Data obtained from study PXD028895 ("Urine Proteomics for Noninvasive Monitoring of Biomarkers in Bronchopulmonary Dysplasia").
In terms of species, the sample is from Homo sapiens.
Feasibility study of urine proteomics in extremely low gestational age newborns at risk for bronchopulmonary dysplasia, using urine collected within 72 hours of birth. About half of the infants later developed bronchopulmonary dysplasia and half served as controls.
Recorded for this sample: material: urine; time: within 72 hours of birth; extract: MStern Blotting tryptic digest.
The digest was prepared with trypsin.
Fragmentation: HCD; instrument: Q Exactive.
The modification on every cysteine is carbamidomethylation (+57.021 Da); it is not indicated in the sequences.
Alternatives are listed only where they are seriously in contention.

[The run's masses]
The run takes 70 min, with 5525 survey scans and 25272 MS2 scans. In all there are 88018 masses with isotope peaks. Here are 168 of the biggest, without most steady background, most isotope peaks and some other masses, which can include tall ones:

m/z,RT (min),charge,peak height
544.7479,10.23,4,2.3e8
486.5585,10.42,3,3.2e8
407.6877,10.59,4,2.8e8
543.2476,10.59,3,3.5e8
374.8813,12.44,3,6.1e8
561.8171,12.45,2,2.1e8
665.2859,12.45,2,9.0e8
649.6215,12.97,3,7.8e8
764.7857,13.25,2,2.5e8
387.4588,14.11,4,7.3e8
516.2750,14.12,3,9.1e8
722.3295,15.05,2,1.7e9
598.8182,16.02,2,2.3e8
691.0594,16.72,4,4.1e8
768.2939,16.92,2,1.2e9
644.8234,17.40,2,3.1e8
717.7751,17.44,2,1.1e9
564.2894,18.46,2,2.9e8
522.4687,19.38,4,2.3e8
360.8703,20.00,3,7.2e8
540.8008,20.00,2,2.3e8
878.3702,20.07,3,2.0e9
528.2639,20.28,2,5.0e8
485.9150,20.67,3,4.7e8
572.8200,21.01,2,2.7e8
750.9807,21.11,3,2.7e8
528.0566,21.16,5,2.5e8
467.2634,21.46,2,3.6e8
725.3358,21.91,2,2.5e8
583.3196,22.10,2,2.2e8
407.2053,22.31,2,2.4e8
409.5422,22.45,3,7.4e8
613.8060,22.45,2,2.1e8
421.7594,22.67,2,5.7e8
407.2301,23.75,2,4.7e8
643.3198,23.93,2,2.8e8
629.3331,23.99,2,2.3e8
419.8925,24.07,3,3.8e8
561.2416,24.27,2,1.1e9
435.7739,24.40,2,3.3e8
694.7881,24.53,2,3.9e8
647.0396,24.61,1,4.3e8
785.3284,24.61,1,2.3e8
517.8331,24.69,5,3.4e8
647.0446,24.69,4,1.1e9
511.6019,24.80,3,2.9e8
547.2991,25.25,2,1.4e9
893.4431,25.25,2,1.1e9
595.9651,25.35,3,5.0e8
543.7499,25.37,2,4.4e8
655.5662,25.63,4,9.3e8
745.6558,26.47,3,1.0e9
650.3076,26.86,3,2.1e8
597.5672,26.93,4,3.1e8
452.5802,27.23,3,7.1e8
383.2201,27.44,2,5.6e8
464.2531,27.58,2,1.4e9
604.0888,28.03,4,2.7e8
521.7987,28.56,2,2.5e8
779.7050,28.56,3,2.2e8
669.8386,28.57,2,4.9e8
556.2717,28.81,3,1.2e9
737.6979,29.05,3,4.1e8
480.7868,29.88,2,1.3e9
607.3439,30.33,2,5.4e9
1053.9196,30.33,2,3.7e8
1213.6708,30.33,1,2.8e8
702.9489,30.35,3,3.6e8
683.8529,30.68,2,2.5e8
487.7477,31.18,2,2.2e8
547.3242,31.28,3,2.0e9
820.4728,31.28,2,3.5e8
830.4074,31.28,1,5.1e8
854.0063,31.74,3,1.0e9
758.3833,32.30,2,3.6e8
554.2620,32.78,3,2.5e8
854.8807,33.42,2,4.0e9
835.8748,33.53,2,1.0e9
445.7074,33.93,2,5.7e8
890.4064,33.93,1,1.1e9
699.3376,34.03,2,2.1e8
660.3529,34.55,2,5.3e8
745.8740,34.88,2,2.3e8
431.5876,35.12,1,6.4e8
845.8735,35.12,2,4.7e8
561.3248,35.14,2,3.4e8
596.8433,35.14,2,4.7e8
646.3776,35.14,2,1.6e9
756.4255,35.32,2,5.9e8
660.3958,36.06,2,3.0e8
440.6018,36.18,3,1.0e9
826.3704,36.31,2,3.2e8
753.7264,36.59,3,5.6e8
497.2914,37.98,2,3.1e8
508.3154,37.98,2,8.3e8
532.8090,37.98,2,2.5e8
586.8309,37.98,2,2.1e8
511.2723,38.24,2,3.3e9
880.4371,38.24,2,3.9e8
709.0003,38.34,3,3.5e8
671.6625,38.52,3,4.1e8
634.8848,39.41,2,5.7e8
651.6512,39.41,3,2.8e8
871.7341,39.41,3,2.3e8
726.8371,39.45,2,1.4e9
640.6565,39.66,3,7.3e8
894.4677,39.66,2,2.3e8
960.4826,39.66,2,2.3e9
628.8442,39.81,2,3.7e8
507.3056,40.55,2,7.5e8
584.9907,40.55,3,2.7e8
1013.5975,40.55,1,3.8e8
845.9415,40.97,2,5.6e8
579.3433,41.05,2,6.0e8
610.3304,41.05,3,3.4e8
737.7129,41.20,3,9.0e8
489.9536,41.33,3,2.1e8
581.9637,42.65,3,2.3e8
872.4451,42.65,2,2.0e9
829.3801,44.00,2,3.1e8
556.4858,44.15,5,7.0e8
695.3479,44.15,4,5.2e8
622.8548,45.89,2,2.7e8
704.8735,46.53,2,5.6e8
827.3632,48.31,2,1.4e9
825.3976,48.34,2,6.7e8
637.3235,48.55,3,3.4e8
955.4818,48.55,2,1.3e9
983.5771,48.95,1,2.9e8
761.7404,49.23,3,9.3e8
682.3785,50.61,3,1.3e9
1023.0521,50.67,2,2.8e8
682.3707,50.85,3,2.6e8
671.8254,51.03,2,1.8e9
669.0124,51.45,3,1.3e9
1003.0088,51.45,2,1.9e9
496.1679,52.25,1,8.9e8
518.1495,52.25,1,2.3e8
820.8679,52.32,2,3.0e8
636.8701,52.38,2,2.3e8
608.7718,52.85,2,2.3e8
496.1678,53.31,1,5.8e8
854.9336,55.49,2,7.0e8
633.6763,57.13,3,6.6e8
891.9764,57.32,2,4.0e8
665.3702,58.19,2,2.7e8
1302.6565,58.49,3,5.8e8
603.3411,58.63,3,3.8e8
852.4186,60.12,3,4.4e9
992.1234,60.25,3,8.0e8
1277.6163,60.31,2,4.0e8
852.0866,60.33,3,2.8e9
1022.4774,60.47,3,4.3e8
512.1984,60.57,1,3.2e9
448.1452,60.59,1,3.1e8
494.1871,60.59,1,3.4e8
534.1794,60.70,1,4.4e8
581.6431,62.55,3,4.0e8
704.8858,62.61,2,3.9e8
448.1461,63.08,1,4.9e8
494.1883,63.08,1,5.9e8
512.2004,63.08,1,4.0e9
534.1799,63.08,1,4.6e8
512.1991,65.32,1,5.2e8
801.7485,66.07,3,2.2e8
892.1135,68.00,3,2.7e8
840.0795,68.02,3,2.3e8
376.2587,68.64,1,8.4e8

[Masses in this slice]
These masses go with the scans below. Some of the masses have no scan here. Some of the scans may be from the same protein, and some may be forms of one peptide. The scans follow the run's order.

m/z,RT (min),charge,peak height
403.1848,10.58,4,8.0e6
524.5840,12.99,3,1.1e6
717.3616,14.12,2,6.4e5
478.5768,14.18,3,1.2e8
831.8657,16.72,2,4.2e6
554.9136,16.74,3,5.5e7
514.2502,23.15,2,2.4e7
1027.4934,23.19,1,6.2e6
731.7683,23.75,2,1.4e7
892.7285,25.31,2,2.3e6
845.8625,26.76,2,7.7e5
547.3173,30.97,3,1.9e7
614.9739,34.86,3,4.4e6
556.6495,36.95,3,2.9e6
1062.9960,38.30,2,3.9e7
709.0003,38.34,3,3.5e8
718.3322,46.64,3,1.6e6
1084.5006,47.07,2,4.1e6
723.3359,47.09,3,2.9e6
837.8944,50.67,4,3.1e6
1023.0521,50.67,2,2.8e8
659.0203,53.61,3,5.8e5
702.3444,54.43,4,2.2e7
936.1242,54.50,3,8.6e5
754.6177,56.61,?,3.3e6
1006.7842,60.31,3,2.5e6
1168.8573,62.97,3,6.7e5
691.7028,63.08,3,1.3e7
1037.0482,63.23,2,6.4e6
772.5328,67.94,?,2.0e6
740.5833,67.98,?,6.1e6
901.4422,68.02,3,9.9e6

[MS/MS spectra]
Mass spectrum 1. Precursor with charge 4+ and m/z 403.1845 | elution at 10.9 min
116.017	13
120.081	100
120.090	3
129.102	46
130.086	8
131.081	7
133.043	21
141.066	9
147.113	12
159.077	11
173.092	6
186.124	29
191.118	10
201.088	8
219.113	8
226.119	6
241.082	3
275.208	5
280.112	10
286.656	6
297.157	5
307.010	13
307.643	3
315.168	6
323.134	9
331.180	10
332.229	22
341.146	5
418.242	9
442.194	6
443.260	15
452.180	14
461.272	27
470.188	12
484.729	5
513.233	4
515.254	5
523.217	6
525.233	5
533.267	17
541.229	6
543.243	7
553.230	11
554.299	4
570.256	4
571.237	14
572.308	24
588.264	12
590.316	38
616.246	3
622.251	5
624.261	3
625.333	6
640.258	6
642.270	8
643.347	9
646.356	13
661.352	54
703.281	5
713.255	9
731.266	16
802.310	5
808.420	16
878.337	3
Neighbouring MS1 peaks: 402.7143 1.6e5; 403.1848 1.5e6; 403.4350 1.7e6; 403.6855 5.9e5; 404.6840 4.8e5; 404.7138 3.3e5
Leading candidate: ADD[Dehydrated]KETCFAEEGKK (tentative); else AD[Dehydrated]DKETCFAEEGKK (tentative); else ADDKE[Dehydrated]TCFAEEGKK (doubtful)
Source protein: Albumin (ALB, P02768)
Fragment matches under the best match:
120.081 Imm-F
129.102 y1-H2O
130.086 y1-NH3
133.043 Imm-C(cam)
147.113 y1
159.077 a2
173.092 int. AE-CO
186.124 int. GK
191.118 int. FA-CO
201.088 int. AE
219.113 int. FA
226.119 int. D[Dehydrated]K
275.208 y2
286.656 y5-H2O 2+
297.157 int. EGK-H2O
315.168 int. EGK
331.180 y6 2+
332.229 y3
341.146 int. DD[Dehydrated]K
443.260 y4-H2O
461.272 y4
470.188 int. DD[Dehydrated]KE
484.729 y8 2+
513.233 a5
523.217 b5-H2O
541.229 b5
572.308 y5-H2O
590.316 y5
624.261 b6-H2O
642.270 b6
643.347 y6-H2O
661.352 y6
802.310 b7
808.420 y7

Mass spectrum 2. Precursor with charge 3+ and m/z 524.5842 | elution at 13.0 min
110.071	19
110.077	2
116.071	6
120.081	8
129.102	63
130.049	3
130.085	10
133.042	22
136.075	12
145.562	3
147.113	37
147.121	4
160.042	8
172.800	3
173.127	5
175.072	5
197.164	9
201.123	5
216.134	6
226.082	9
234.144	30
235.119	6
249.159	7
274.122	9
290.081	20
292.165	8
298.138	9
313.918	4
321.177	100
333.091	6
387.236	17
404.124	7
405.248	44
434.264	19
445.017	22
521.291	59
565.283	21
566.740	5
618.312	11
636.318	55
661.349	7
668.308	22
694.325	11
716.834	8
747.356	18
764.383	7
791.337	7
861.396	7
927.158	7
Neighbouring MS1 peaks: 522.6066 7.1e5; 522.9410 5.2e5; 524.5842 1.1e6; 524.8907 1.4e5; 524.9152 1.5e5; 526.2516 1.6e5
Leading candidate: KYICENQDSISSK (confident)
Source protein: Albumin (ALB, P02768)
Fragment matches:
129.102 y1-H2O
130.085 y1-NH3
133.042 Imm-C(cam)
136.075 Imm-Y
147.113 y1
173.127 int. SI-CO
175.072 int. SS
201.123 int. SI
216.134 y2-H2O
234.144 y2
274.122 int. IC
290.081 int. CE
292.165 b2
321.177 y3
387.236 b3-H2O
404.124 int. CEN
405.248 b3
434.264 y4
521.291 y5
565.283 b4
618.312 y6-H2O
636.318 y6
694.325 b5
747.356 y7-NH3
764.383 y7
791.337 b6-NH3
861.396 y8-NH3

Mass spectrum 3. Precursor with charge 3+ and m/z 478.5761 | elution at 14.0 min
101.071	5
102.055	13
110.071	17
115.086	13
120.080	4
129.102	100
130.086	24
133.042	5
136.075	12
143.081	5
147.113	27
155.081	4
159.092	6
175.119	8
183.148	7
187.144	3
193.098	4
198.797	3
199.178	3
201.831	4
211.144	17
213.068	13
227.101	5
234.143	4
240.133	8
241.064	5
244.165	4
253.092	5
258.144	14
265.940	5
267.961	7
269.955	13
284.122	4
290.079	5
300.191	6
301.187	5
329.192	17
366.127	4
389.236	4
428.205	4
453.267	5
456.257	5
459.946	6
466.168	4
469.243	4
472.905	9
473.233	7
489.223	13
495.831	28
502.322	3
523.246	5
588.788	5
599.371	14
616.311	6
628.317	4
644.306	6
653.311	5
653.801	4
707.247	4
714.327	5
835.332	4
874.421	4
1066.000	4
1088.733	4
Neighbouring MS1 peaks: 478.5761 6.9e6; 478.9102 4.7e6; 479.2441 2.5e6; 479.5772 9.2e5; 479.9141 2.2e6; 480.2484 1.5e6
Leading candidate: KECCEKPLLEK (confident)
Source protein: Albumin (ALB, P02768)
Fragment matches:
102.055 Imm-E
129.102 y1-H2O
130.086 y1-NH3
133.042 Imm-C(cam)
147.113 y1
240.133 b2-H2O
258.144 b2
300.191 y5 2+
389.236 y3
453.267 int. PLLE
472.905 precursor-NH3 3+
502.322 y4
523.246 b8 2+
588.788 y9 2+
599.371 y5
644.306 b10 2+
653.311 y10 2+
707.247 b5
835.332 b6

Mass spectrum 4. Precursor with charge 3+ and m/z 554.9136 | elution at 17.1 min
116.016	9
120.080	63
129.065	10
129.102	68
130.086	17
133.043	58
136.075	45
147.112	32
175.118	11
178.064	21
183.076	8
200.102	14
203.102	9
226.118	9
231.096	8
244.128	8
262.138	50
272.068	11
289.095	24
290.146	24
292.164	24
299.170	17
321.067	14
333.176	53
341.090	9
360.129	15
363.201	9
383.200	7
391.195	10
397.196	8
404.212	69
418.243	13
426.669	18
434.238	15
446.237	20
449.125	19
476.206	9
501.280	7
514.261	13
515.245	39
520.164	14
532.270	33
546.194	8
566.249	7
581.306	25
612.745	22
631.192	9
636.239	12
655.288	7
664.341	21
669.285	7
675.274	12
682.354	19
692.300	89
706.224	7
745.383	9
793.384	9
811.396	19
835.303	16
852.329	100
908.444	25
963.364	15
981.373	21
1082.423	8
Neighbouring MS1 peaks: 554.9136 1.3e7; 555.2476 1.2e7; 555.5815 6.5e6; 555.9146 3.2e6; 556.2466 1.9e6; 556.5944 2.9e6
Leading candidate: YKAAFTECCQAADK (confident)
Source protein: Albumin (ALB, P02768)
Fragment matches:
120.080 Imm-F
129.102 y1-H2O
130.086 y1-NH3
133.043 Imm-C(cam)
136.075 Imm-Y
147.112 y1
200.102 int. QA
203.102 int. TE-CO
231.096 int. TE
244.128 y2-H2O
262.138 y2
289.095 int. CQ
292.164 b2
321.067 int. CC
333.176 y3
363.201 b3
391.195 int. AAFT
397.196 b7-H2O 2+
404.212 y4
418.243 int. KAAF
426.669 y7 2+
434.238 b4
449.125 int. CCQ
514.261 y5-H2O
515.245 y5-NH3
520.164 int. CCQA
532.270 y5
581.306 b5
664.341 b6-H2O
675.274 y6-NH3
682.354 b6
692.300 y6
793.384 b7-H2O
811.396 b7
835.303 y7-NH3
852.329 y7
963.364 y8-H2O
981.373 y8
1082.423 y9

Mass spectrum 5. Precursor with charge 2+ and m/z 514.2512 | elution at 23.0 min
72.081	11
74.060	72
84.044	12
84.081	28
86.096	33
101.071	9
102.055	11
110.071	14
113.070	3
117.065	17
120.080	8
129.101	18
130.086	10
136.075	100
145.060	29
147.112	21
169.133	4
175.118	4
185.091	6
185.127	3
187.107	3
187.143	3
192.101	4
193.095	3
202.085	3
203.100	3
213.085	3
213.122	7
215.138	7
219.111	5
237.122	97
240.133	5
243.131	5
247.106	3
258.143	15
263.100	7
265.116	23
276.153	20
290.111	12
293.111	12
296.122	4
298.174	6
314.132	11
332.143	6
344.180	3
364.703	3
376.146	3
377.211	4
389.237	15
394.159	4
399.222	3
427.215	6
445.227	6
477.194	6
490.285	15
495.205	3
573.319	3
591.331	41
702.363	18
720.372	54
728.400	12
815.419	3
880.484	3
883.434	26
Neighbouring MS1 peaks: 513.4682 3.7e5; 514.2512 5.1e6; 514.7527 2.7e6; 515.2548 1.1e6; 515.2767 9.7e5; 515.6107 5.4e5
Leading candidate: [Carbamyl]-TYETTLEK (fairly confident)
Source protein: Albumin (ALB, P02768)
Fragment matches:
74.060 Imm-T
84.044 Imm-E-H2O
84.081 Imm-K-NH3
86.096 Imm-L/I
102.055 Imm-E
117.065 a1
129.101 y1-H2O
130.086 y1-NH3
136.075 Imm-Y
145.060 b1
147.112 y1
185.091 int. TT-H2O
187.143 int. TL-CO
203.100 int. TT
215.138 int. TL
243.131 int. LE
258.143 y2-H2O
265.116 int. YE-CO
276.153 y2
290.111 b2-H2O
293.111 int. YE
314.132 int. ETT-H2O
332.143 int. ETT
344.180 int. TLE
376.146 int. YET-H2O
389.237 y3
394.159 int. YET
445.227 int. ETTL
490.285 y4
495.205 int. YETT
573.319 y5-H2O
591.331 y5
702.363 y6-H2O
720.372 y6
883.434 y7

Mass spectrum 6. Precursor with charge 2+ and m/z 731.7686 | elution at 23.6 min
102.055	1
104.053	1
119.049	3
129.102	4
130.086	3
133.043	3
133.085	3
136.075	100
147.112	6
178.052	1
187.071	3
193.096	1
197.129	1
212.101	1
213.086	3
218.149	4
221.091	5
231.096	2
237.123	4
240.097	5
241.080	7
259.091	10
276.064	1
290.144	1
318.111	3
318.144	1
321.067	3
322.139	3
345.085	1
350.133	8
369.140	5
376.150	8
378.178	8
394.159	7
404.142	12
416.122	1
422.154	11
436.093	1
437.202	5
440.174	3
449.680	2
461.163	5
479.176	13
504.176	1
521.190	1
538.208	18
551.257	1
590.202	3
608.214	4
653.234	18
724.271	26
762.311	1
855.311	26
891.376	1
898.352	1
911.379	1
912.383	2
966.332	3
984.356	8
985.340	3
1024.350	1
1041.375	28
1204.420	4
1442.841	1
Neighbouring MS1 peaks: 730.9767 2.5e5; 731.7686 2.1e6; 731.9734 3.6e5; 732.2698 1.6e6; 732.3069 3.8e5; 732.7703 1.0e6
Leading candidate: [Formyl]-ETYGEMADCCAK (leaning); else ET[Formyl]YGEMADCCAK (doubtful)
Source protein: Albumin (ALB, P02768)
Fragment matches under the best match:
102.055 Imm-E
104.053 Imm-M
129.102 y1-H2O
130.086 y1-NH3
133.043 Imm-C(cam)
136.075 Imm-Y
147.112 y1
187.071 int. GE
193.096 int. YG-CO
218.149 y2
221.091 int. YG
231.096 a2
241.080 b2-H2O
259.091 b2
276.064 int. DC
318.111 int. GEM
321.067 int. CC
322.139 int. TYG
350.133 int. YGE
378.178 y3
394.159 a3
404.142 b3-H2O
422.154 b3
436.093 int. DCC
461.163 b4-H2O
479.176 b4
521.190 y9 2+
538.208 y4
590.202 b5-H2O
608.214 b5
653.234 y5
724.271 y6
855.311 y7
984.356 y8
1024.350 y9-NH3
1041.375 y9

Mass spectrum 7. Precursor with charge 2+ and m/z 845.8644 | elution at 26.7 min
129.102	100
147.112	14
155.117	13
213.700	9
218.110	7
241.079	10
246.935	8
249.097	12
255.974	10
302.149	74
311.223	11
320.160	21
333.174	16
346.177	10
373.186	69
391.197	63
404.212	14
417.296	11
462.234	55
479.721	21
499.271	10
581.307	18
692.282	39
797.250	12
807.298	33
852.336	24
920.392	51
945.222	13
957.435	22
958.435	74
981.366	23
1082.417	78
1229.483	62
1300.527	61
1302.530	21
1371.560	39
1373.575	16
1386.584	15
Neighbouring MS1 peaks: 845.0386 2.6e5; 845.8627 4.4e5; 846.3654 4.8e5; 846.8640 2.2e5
Against scan 4, the neutral mass is about 28.00 Da heavier. Recurring here: that scan's y1, y3, y4, y7, y8 and y9. Moved by the same mass: that scan's b2 to 320.160, b3 to 391.197, b4 to 462.234.
Leading candidate: [Formyl]-YKAAFTECCQAADK (fairly confident); else YK[Formyl]AAFTECCQAADK (doubtful)
Source protein: Albumin (ALB, P02768)
Fragment matches under the best match:
129.102 y1-H2O
147.112 y1
302.149 b2-H2O
320.160 b2
333.174 y3
373.186 b3-H2O
391.197 b3
404.212 y4
462.234 b4
852.336 y7
981.366 y8
1082.417 y9
1229.483 y10
1300.527 y11
1371.560 y12

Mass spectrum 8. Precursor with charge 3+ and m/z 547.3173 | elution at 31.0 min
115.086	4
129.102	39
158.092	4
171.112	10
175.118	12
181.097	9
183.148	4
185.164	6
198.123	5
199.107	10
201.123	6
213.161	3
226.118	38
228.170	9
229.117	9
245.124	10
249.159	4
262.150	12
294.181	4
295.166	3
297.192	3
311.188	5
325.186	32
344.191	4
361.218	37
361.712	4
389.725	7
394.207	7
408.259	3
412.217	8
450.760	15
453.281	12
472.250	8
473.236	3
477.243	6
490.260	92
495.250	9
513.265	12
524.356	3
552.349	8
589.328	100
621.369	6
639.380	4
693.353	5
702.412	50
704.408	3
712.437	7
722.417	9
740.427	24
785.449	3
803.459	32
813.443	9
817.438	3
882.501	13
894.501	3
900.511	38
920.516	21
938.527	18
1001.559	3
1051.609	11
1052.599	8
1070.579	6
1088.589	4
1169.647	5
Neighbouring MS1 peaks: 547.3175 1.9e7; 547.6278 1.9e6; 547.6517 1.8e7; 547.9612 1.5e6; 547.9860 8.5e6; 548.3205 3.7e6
Leading candidate: KVPQVSTPTLVEVSR (confident)
Source protein: Albumin (ALB, P02768)
Fragment matches:
158.092 y1-NH3
171.112 int. TP-CO
175.118 y1
181.097 int. TP-H2O
185.164 int. LV-CO
198.123 int. PQ-CO
199.107 int. TP
201.123 int. VE-CO
213.161 int. LV
226.118 int. PQ
228.170 b2
229.117 int. VE
245.124 y2-NH3
262.150 y2
295.166 y5 2+
311.188 b6-H2O 2+
325.186 int. VPQ
344.191 y3-NH3
361.218 y3
361.712 b7-H2O 2+
412.217 int. PQVS
450.760 y8 2+
453.281 b4
472.250 y4-H2O
473.236 y4-NH3
490.260 y4
513.265 int. PQVST
524.356 a5
552.349 b5
589.328 y5
621.369 b6-H2O
639.380 b6
702.412 y6
712.437 a7
722.417 b7-H2O
740.427 b7
785.449 y7-H2O
803.459 y7
882.501 y8-H2O
900.511 y8
920.516 b9-H2O
938.527 b9
1001.559 y9
1051.609 b10
1070.579 y10-H2O
1088.589 y10
1169.647 y11-H2O

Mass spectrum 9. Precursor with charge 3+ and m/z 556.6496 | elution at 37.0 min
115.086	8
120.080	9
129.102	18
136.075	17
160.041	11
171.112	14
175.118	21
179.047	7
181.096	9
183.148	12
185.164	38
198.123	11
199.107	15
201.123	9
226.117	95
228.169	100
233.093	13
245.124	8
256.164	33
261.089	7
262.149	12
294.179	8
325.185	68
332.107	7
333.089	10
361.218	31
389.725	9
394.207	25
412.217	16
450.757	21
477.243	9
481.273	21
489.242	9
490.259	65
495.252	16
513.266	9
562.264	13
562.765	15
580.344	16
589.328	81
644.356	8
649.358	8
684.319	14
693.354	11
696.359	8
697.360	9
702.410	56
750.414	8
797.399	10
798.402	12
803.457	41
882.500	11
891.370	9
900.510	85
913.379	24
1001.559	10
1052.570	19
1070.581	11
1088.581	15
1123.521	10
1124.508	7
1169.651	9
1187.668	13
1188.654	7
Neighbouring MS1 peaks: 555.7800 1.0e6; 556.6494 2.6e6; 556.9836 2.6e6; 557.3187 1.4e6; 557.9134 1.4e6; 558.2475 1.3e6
Leading candidate: [Formyl]-KVPQVSTPTLVEVSR (tentative); else K[Formyl]VPQVSTPTLVEVSR (doubtful)
Source protein: Albumin (ALB, P02768), if the peptide is right
Fragment matches under the best match:
129.102 a1
171.112 int. TP-CO
175.118 y1
181.096 int. TP-H2O
198.123 int. PQ-CO
199.107 int. TP
226.117 int. PQ
228.169 a2
245.124 y2-NH3
256.164 b2
262.149 y2
325.185 b6-H2O 2+
361.218 y3
412.217 int. PQVS
450.757 y8 2+
481.273 b4
490.259 y4
513.266 int. PQVST
580.344 b5
589.328 y5
649.358 b6-H2O
702.410 y6
750.414 b7-H2O
803.457 y7
882.500 y8-H2O
900.510 y8
1001.559 y9
1070.581 y10-H2O
1088.581 y10
1169.651 y11-H2O

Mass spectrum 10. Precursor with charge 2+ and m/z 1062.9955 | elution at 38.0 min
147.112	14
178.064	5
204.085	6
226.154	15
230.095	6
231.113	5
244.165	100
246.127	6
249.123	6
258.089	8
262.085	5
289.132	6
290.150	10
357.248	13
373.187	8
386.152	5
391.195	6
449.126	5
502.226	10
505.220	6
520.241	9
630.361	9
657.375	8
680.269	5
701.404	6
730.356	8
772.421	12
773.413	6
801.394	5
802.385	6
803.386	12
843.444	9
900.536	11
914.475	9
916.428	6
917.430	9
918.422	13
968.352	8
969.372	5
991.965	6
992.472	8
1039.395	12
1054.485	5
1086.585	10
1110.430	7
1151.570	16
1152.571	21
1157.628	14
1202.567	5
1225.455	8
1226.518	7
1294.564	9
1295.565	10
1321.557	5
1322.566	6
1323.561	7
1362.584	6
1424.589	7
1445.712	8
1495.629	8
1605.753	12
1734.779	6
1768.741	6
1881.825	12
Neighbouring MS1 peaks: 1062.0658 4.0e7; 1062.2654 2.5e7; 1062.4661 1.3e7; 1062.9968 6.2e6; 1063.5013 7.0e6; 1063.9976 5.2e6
Leading candidate: AAFTECCQAADKAACLLPK (confident)
Source protein: Albumin (ALB, P02768)
Fragment matches:
147.112 y1
226.154 y2-H2O
231.113 int. FT-H2O
244.165 y2
249.123 int. FT
290.150 b3
357.248 y3
373.187 b4-H2O
391.195 b4
449.126 int. CCQ
502.226 b5-H2O
520.241 b5
630.361 y5
680.269 b6
701.404 y6
803.386 y14 2+
900.536 y8
918.422 y16 2+
968.352 b8
991.965 y17 2+
992.472 y17 2+ iso1
1039.395 b9
1054.485 precursor-NH3 2+
1086.585 y10
1110.430 b10
1157.628 y11
1225.455 b11
1424.589 b13
1445.712 y13
1495.629 b14
1605.753 y14
1734.779 y15
1768.741 b16
1881.825 b17

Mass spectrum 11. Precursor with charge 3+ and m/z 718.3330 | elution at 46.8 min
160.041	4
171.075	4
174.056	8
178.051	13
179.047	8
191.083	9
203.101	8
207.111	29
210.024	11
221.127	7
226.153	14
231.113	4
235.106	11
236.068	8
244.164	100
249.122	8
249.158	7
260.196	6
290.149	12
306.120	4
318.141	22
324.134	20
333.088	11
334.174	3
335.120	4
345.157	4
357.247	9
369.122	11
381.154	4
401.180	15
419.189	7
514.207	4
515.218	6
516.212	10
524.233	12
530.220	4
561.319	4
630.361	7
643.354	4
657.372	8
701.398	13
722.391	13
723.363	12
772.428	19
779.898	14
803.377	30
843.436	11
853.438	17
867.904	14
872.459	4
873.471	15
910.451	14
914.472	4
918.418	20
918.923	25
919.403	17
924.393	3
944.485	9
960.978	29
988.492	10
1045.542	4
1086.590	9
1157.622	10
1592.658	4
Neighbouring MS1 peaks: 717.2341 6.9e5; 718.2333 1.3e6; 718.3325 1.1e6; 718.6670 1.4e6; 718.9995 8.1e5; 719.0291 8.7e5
Relative to scan 10, the neutral mass is about 28.00 Da heavier. The peaks in common include scan 10's y2, y3, y5, y6, y10, y11, y14 2+ and y16 2+. Shifted by that mass: scan 10's b4 to 419.189.
Leading candidate: [Formyl]-AAFTECCQAADKAACLLPK (fairly confident)
Source protein: Albumin (ALB, P02768)
Fragment matches:
171.075 b2
221.127 int. FT-CO
226.153 y2-H2O
231.113 int. FT-H2O
244.164 y2
249.122 int. FT
290.149 a3
318.141 b3
345.157 int. ACL
357.247 y3
401.180 b4-H2O
419.189 b4
530.220 b5-H2O
630.361 y5
643.354 y12 2+
701.398 y6
723.363 y13 2+
772.428 y7
803.377 y14 2+
867.904 y15 2+
918.418 y16 2+
918.923 y16 2+ iso1
1086.590 y10
1157.622 y11

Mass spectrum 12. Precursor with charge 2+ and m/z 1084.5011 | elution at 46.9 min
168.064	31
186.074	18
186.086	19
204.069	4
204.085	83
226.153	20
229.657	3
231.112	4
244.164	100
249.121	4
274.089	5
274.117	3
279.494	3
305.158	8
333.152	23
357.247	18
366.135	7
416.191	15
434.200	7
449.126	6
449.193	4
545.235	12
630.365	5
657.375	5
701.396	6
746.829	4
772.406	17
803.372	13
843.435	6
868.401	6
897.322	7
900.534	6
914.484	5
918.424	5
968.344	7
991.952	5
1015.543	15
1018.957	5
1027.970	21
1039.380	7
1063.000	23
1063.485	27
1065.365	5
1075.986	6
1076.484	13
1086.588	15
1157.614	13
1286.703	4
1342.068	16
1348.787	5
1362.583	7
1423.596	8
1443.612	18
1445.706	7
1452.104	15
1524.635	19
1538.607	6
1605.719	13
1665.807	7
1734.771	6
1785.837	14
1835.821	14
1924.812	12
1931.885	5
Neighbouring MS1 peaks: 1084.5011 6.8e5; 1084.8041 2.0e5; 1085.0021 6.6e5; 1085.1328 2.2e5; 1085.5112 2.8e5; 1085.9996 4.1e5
Relative to scan 10, the neutral mass is about 43.01 Da heavier. Recurring here: that scan's y10, y11, y13, y14, y14 2+, y15, y16 2+ and y17 2+. Shifted by that mass: scan 10's b3 to 333.152, b4 to 434.200, b14 to 1538.607, b17 to 1924.812.
Leading candidate: [Carbamyl]-AAFTECCQAADKAACLLPK (fairly confident)
Source protein: Albumin (ALB, P02768)
Fragment matches:
186.086 b2
226.153 y2-H2O
231.112 int. FT-H2O
244.164 y2
249.121 int. FT
305.158 a3
333.152 b3
357.247 y3
416.191 b4-H2O
434.200 b4
449.126 int. CCQ
545.235 b5-H2O
630.365 y5
701.396 y6
803.372 y14 2+
900.534 y8
918.424 y16 2+
991.952 y17 2+
1015.543 y9
1018.957 y18-NH3 2+
1065.365 b9-NH3
1075.986 precursor-NH3 2+
1076.484 precursor-NH3 2+ iso1
1086.588 y10
1157.614 y11
1445.706 y13
1538.607 b14
1605.719 y14
1734.771 y15
1835.821 y16
1924.812 b17

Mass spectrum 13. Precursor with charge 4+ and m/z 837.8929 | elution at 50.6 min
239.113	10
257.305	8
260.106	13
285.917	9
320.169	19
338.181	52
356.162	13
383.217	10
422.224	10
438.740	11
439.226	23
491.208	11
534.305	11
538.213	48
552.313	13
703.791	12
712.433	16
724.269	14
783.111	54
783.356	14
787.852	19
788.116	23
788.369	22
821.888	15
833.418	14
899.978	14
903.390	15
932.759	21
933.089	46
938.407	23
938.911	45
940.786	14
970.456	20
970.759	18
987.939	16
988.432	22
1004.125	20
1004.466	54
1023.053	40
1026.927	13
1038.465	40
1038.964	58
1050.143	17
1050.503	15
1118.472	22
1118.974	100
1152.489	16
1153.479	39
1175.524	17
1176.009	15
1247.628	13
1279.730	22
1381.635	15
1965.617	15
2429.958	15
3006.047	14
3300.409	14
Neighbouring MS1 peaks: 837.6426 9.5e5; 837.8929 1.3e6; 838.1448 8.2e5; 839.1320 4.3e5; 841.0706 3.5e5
Leading candidate: unknown

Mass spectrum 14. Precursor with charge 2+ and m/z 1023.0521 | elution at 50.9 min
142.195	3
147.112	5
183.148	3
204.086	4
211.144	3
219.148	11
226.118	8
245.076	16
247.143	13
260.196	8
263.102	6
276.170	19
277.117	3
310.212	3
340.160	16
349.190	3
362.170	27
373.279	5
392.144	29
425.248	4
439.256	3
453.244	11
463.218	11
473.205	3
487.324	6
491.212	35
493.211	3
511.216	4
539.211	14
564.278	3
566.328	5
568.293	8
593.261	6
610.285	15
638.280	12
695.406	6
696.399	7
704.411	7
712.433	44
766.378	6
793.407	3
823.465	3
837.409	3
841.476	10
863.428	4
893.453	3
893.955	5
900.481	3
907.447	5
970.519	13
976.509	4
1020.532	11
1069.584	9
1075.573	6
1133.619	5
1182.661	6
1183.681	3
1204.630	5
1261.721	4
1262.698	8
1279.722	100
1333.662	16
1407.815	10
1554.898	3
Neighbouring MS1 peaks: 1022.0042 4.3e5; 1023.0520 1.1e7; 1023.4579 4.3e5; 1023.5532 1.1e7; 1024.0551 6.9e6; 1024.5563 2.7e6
Leading candidate: VFDEFKPLVEEPQNLIK (confident)
Source protein: Albumin (ALB, P02768)
Fragment matches:
147.112 y1
183.148 int. PL-CO
211.144 int. PL
219.148 a2
226.118 int. PQ
245.076 int. DE
247.143 b2
260.196 y2
263.102 int. FD
276.170 int. FK
277.117 int. EF
310.212 int. PLV
340.160 int. PQN
362.170 b3
373.279 y3
392.144 int. FDE
439.256 int. PLVE
453.244 int. PQNL
463.218 a4
473.205 b4-H2O
487.324 y4
491.212 b4
539.211 int. FDEF
566.328 int. PQNLI
568.293 int. PLVEE
610.285 a5
638.280 b5
695.406 y6-NH3
704.411 y12 2+
712.433 y6
766.378 b6
823.465 y7-H2O
841.476 y7
863.428 b7
893.453 b15 2+
893.955 b15 2+ iso1
970.519 y8
976.509 b8
1069.584 y9
1075.573 b9
1182.661 y10
1204.630 b10
1261.721 y11-H2O
1262.698 y11-NH3
1279.722 y11
1333.662 b11
1407.815 y12

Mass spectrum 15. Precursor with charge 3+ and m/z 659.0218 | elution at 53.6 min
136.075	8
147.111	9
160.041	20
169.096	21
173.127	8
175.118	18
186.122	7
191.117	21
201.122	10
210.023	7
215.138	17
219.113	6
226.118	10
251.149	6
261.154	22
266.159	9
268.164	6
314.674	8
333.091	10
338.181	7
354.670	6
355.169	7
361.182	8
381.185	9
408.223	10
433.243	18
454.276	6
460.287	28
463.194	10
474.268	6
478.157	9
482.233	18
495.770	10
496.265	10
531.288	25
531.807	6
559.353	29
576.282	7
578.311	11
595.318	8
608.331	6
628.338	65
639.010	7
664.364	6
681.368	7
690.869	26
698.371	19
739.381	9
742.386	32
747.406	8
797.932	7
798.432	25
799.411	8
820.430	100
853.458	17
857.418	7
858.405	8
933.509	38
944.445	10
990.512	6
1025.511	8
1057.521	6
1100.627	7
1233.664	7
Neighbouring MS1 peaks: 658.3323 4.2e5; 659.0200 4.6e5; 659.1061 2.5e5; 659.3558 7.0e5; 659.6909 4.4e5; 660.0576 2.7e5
Leading candidate: [Carbamyl]-SLHTLFGDKLCTVATLR (fairly confident)
Source protein: Albumin (ALB, P02768)
Fragment matches:
173.127 int. TV-CO
175.118 y1
186.122 y3-H2O 2+
201.122 int. TV
215.138 int. TL
226.118 b2-H2O
251.149 int. LH
381.185 b3
460.287 y4
482.233 b4
559.353 y5
578.311 b10 2+
595.318 b5
608.331 y11-H2O 2+
690.869 y12 2+
742.386 b6
747.406 y13 2+
797.932 y14 2+
799.411 b7
820.430 y7
933.509 y8
1025.511 b9-NH3
1233.664 y11

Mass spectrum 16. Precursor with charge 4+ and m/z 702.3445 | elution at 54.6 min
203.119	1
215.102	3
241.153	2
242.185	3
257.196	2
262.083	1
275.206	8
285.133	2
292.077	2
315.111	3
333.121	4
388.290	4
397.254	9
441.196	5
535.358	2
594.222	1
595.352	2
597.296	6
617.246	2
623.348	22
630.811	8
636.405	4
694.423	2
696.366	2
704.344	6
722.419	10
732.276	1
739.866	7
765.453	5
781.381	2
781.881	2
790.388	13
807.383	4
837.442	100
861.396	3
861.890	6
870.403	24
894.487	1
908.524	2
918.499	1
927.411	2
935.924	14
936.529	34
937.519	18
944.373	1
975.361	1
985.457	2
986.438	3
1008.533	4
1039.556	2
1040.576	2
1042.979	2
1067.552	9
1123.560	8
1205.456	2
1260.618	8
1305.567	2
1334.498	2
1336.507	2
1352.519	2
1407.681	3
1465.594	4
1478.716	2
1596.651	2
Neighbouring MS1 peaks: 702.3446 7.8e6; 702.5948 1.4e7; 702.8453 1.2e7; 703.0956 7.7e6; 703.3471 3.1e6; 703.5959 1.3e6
Leading candidate: [Formyl]-LVRPEVDVMCTAFHDNEETFLKK (fairly confident)
Source protein: Albumin (ALB, P02768)
Fragment matches:
215.102 int. VD
241.153 b2
242.185 int. LK
257.196 y2-H2O
262.083 int. CT
275.206 y2
285.133 int. FH
292.077 int. MC
315.111 int. CTA-H2O
333.121 int. CTA
388.290 y3
397.254 b3
441.196 int. PEVD
535.358 y4
595.352 a5
623.348 b5
630.811 y10 2+
636.405 y5
694.423 a6
704.344 y11 2+
722.419 b6
739.866 y12 2+
765.453 y6
781.381 y13-H2O 2+
781.881 y13-NH3 2+
790.388 y13 2+
837.442 b7
861.396 y14-H2O 2+
861.890 y14-NH3 2+
870.403 y14 2+
894.487 y7
918.499 b8-H2O
927.411 y15-NH3 2+
935.924 y15 2+
985.457 y16 2+
1008.533 y8
1039.556 a9
1042.979 y17 2+
1067.552 b9
1123.560 y9
1260.618 y10
1407.681 y11
1478.716 y12

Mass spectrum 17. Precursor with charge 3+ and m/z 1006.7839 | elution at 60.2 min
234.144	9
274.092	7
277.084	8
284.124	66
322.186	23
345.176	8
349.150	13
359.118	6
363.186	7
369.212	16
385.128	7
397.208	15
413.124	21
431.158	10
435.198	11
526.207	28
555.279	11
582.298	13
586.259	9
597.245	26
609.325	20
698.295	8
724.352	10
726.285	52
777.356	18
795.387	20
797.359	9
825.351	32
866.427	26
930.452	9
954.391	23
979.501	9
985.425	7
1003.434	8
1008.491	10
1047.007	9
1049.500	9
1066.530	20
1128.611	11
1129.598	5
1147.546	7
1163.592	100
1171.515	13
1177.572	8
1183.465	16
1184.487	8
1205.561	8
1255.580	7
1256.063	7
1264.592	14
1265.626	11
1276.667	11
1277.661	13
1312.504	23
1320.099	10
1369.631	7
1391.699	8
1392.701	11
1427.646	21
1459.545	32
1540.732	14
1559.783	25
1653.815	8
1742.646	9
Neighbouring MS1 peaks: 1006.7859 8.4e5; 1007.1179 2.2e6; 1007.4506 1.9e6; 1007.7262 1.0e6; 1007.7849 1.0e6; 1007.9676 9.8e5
Leading candidate: [Formyl]-SHCIAEVENDEM[Oxidation]PADLPSLAADFVESK (leaning); else S[Formyl]HCIAEVENDEM[Oxidation]PADLPSLAADFVESK (doubtful)
Source protein: Albumin (ALB, P02768)
Fragment matches under the best match:
234.144 y2
277.084 int. EM[Oxidation]
284.124 int. PAD
345.176 y3-H2O
359.118 int. END
363.186 y3
369.212 int. PSLA
385.128 a3
397.208 int. PADL
413.124 b3
431.158 int. M[Oxidation]PAD
526.207 b4
555.279 int. PSLAAD
582.298 y11 2+
597.245 b5
609.325 y5
698.295 a6
724.352 y6
726.285 b6
795.387 y7
797.359 a7
825.351 b7
866.427 y8
954.391 b8
979.501 y9
1049.500 y10-NH3
1066.530 y10
1163.592 y11
1183.465 b10
1276.667 y12
1277.661 y12 iso1
1312.504 b11
1391.699 y13
1392.701 y13 iso1
1459.545 b12
1559.783 y15
1742.646 b15

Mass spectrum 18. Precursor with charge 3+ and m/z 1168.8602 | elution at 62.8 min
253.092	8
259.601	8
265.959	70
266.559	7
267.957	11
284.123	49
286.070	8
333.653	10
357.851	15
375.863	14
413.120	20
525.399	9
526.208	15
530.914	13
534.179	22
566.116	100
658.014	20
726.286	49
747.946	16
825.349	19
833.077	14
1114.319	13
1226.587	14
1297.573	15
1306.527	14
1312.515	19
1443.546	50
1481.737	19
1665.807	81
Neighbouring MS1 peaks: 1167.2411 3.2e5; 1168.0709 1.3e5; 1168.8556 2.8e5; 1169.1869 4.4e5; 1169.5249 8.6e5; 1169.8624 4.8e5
Leading candidate: [Formyl]-SHCIAEVENDEMPADLPSLAADFVESKDVCK (doubtful); else S[Formyl]HCIAEVENDEMPADLPSLAADFVESKDVCK (doubtful)
Source protein: Albumin (ALB, P02768), if the peptide is right
Fragment matches under the best match:
253.092 b2
284.123 int. PAD
413.120 b3
526.208 b4
726.286 b6
825.349 b7
1226.587 y10
1312.515 b11
1443.546 b12
1481.737 y13
1665.807 y15

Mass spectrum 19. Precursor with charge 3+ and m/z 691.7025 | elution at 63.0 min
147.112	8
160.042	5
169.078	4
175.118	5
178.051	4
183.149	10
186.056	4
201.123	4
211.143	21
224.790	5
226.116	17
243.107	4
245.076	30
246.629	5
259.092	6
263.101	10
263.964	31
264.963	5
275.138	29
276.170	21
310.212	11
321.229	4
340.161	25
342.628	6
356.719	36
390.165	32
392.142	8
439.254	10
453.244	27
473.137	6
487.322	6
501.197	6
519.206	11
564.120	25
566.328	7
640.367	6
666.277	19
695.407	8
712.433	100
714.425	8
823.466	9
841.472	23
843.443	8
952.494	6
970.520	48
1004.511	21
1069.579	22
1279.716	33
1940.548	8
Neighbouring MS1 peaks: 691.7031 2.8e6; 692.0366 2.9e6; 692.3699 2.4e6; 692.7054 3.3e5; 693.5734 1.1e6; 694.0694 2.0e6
Relative to scan 14, this peptide measures about 28.00 Da heavier. Recurring here: scan 14's y1, y4, y6, y7, y8, y9 and y11. Moved by the same mass: that scan's b2 to 275.138, b3 to 390.165, b4 to 519.206, b5 to 666.277, b8 to 1004.511.
Leading candidate: [Formyl]-VFDEFKPLVEEPQNLIK (fairly confident)
Source protein: Albumin (ALB, P02768)
Fragment matches:
147.112 y1
183.149 int. PL-CO
211.143 int. PL
226.116 int. PQ
243.107 int. QN
245.076 int. DE
259.092 int. EE
263.101 int. FD
275.138 b2
276.170 int. FK
310.212 int. PLV
340.161 int. PQN
356.719 y6 2+
390.165 b3
392.142 int. FDE
439.254 int. PLVE
453.244 int. PQNL
487.322 y4
501.197 b4-H2O
519.206 b4
566.328 int. PQNLI
640.367 y11 2+
666.277 b5
695.407 y6-NH3
712.433 y6
823.466 y7-H2O
841.472 y7
952.494 y8-H2O
970.520 y8
1004.511 b8
1069.579 y9
1279.716 y11

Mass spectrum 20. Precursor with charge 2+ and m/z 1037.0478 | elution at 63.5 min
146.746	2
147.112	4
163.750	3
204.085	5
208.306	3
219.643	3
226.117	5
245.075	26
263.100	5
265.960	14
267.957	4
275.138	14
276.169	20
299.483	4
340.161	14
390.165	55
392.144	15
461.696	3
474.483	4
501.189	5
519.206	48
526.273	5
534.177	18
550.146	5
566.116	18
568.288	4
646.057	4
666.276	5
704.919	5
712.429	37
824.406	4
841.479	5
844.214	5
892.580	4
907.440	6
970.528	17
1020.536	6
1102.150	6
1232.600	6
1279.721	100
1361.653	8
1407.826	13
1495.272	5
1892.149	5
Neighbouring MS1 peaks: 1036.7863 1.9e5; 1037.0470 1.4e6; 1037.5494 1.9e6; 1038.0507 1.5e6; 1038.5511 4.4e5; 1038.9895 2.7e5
Same neutral mass as scan 19, at another charge. Recurring here: that scan's b3, b4, b5, y1, y6, y7, y8 and y11.
Leading candidate: [Formyl]-VFDEFKPLVEEPQNLIK (fairly confident)
Source protein: Albumin (ALB, P02768)
Fragment matches:
147.112 y1
226.117 int. PQ
245.075 int. DE
263.100 int. FD
275.138 b2
276.169 int. FK
340.161 int. PQN
390.165 b3
392.144 int. FDE
501.189 b4-H2O
519.206 b4
666.276 b5
712.429 y6
841.479 y7
907.440 b15 2+
970.528 y8
1232.600 b10
1279.721 y11
1361.653 b11
1407.826 y12

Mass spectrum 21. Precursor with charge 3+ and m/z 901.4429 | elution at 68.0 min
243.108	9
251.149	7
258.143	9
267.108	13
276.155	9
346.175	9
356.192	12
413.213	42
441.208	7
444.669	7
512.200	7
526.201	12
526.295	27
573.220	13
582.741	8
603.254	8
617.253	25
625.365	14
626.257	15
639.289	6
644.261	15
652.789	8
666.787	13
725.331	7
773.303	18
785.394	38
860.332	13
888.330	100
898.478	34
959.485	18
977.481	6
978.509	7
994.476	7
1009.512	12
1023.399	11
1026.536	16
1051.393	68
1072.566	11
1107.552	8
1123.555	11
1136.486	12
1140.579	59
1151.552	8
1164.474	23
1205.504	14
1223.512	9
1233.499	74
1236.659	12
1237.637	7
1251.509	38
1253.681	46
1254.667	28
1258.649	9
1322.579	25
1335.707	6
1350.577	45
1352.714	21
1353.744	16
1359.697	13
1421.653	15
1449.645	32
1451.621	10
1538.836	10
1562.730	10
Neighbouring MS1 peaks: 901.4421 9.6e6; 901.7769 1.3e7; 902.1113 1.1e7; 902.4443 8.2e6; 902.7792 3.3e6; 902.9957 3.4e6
Leading candidate: [Formyl]-RMPCAEDYLSVVLNQLCVLHEK (tentative)
Source protein: Albumin (ALB, P02768), if the peptide is right
Fragment matches:
243.108 int. NQ
251.149 int. LH
258.143 y2-H2O
267.108 int. HE
276.155 y2
356.192 int. LNQ
413.213 y3
444.669 b7 2+
526.201 b8 2+
526.295 y4
573.220 b4
582.741 b9 2+
617.253 b10-H2O 2+
625.365 y5
626.257 b10 2+
644.261 b5
666.787 b11-H2O 2+
725.331 b12 2+
773.303 b6
785.394 y6
860.332 a7
888.330 b7
898.478 y7
1009.512 y8-NH3
1023.399 a8
1026.536 y8
1051.393 b8
1123.555 y9-NH3
1136.486 a9
1140.579 y9
1164.474 b9
1223.512 a10
1233.499 b10-H2O
1251.509 b10
1322.579 a11
1335.707 y11-NH3
1350.577 b11
1421.653 a12
1449.645 b12
1538.836 y13
1562.730 b13

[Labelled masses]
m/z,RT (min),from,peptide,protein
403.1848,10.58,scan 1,ADD[Dehydrated]KETCFAEEGKK (site uncertain),ALB
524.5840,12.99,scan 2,KYICENQDSISSK,ALB
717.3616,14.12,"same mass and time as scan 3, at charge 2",KECCEKPLLEK,ALB
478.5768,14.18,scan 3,KECCEKPLLEK,ALB
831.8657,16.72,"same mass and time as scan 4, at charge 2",YKAAFTECCQAADK,ALB
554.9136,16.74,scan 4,YKAAFTECCQAADK,ALB
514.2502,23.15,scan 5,[Carbamyl]-TYETTLEK,ALB
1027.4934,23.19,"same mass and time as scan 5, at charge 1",[Carbamyl]-TYETTLEK,ALB
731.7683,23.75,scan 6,[Formyl]-ETYGEMADCCAK (site uncertain),ALB
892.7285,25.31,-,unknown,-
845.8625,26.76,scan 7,[Formyl]-YKAAFTECCQAADK (site uncertain),ALB
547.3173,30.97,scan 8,KVPQVSTPTLVEVSR,ALB
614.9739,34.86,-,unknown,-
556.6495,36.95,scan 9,[Formyl]-KVPQVSTPTLVEVSR (only a guess),"ALB, if the peptide is right"
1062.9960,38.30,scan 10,AAFTECCQAADKAACLLPK,ALB
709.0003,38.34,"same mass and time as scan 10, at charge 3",AAFTECCQAADKAACLLPK,ALB
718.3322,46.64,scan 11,[Formyl]-AAFTECCQAADKAACLLPK,ALB
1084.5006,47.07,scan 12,[Carbamyl]-AAFTECCQAADKAACLLPK,ALB
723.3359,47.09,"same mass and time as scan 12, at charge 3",[Carbamyl]-AAFTECCQAADKAACLLPK,ALB
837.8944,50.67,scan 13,unknown,-
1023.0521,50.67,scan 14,VFDEFKPLVEEPQNLIK,ALB
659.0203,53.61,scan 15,[Carbamyl]-SLHTLFGDKLCTVATLR,ALB
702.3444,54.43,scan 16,[Formyl]-LVRPEVDVMCTAFHDNEETFLKK,ALB
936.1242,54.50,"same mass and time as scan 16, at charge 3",[Formyl]-LVRPEVDVMCTAFHDNEETFLKK,ALB
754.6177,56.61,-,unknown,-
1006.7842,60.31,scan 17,[Formyl]-SHCIAEVENDEM[Oxidation]PADLPSLAADFVESK (site uncertain),ALB
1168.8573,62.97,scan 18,[Formyl]-SHCIAEVENDEMPADLPSLAADFVESKDVCK (only a guess),"ALB, if the peptide is right"
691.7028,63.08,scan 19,[Formyl]-VFDEFKPLVEEPQNLIK,ALB
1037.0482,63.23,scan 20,[Formyl]-VFDEFKPLVEEPQNLIK,ALB
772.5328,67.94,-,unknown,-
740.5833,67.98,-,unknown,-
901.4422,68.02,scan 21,[Formyl]-RMPCAEDYLSVVLNQLCVLHEK (uncertain),"ALB, if the peptide is right"

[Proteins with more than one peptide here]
- Scans 1, 2, 3, 4, 5, 6, 7, 8, 10, 11, 12, 14, 15, 16, 17, 19 and 20: 12 peptides of Albumin (ALB, P02768). These scans cover residues 89-117, 139-161, 185-205, 286-298, 300-337, 376-383, 397-413, 438-452 and 585-598 of its 609 residues. Scans 9, 18 and 21 may belong here too.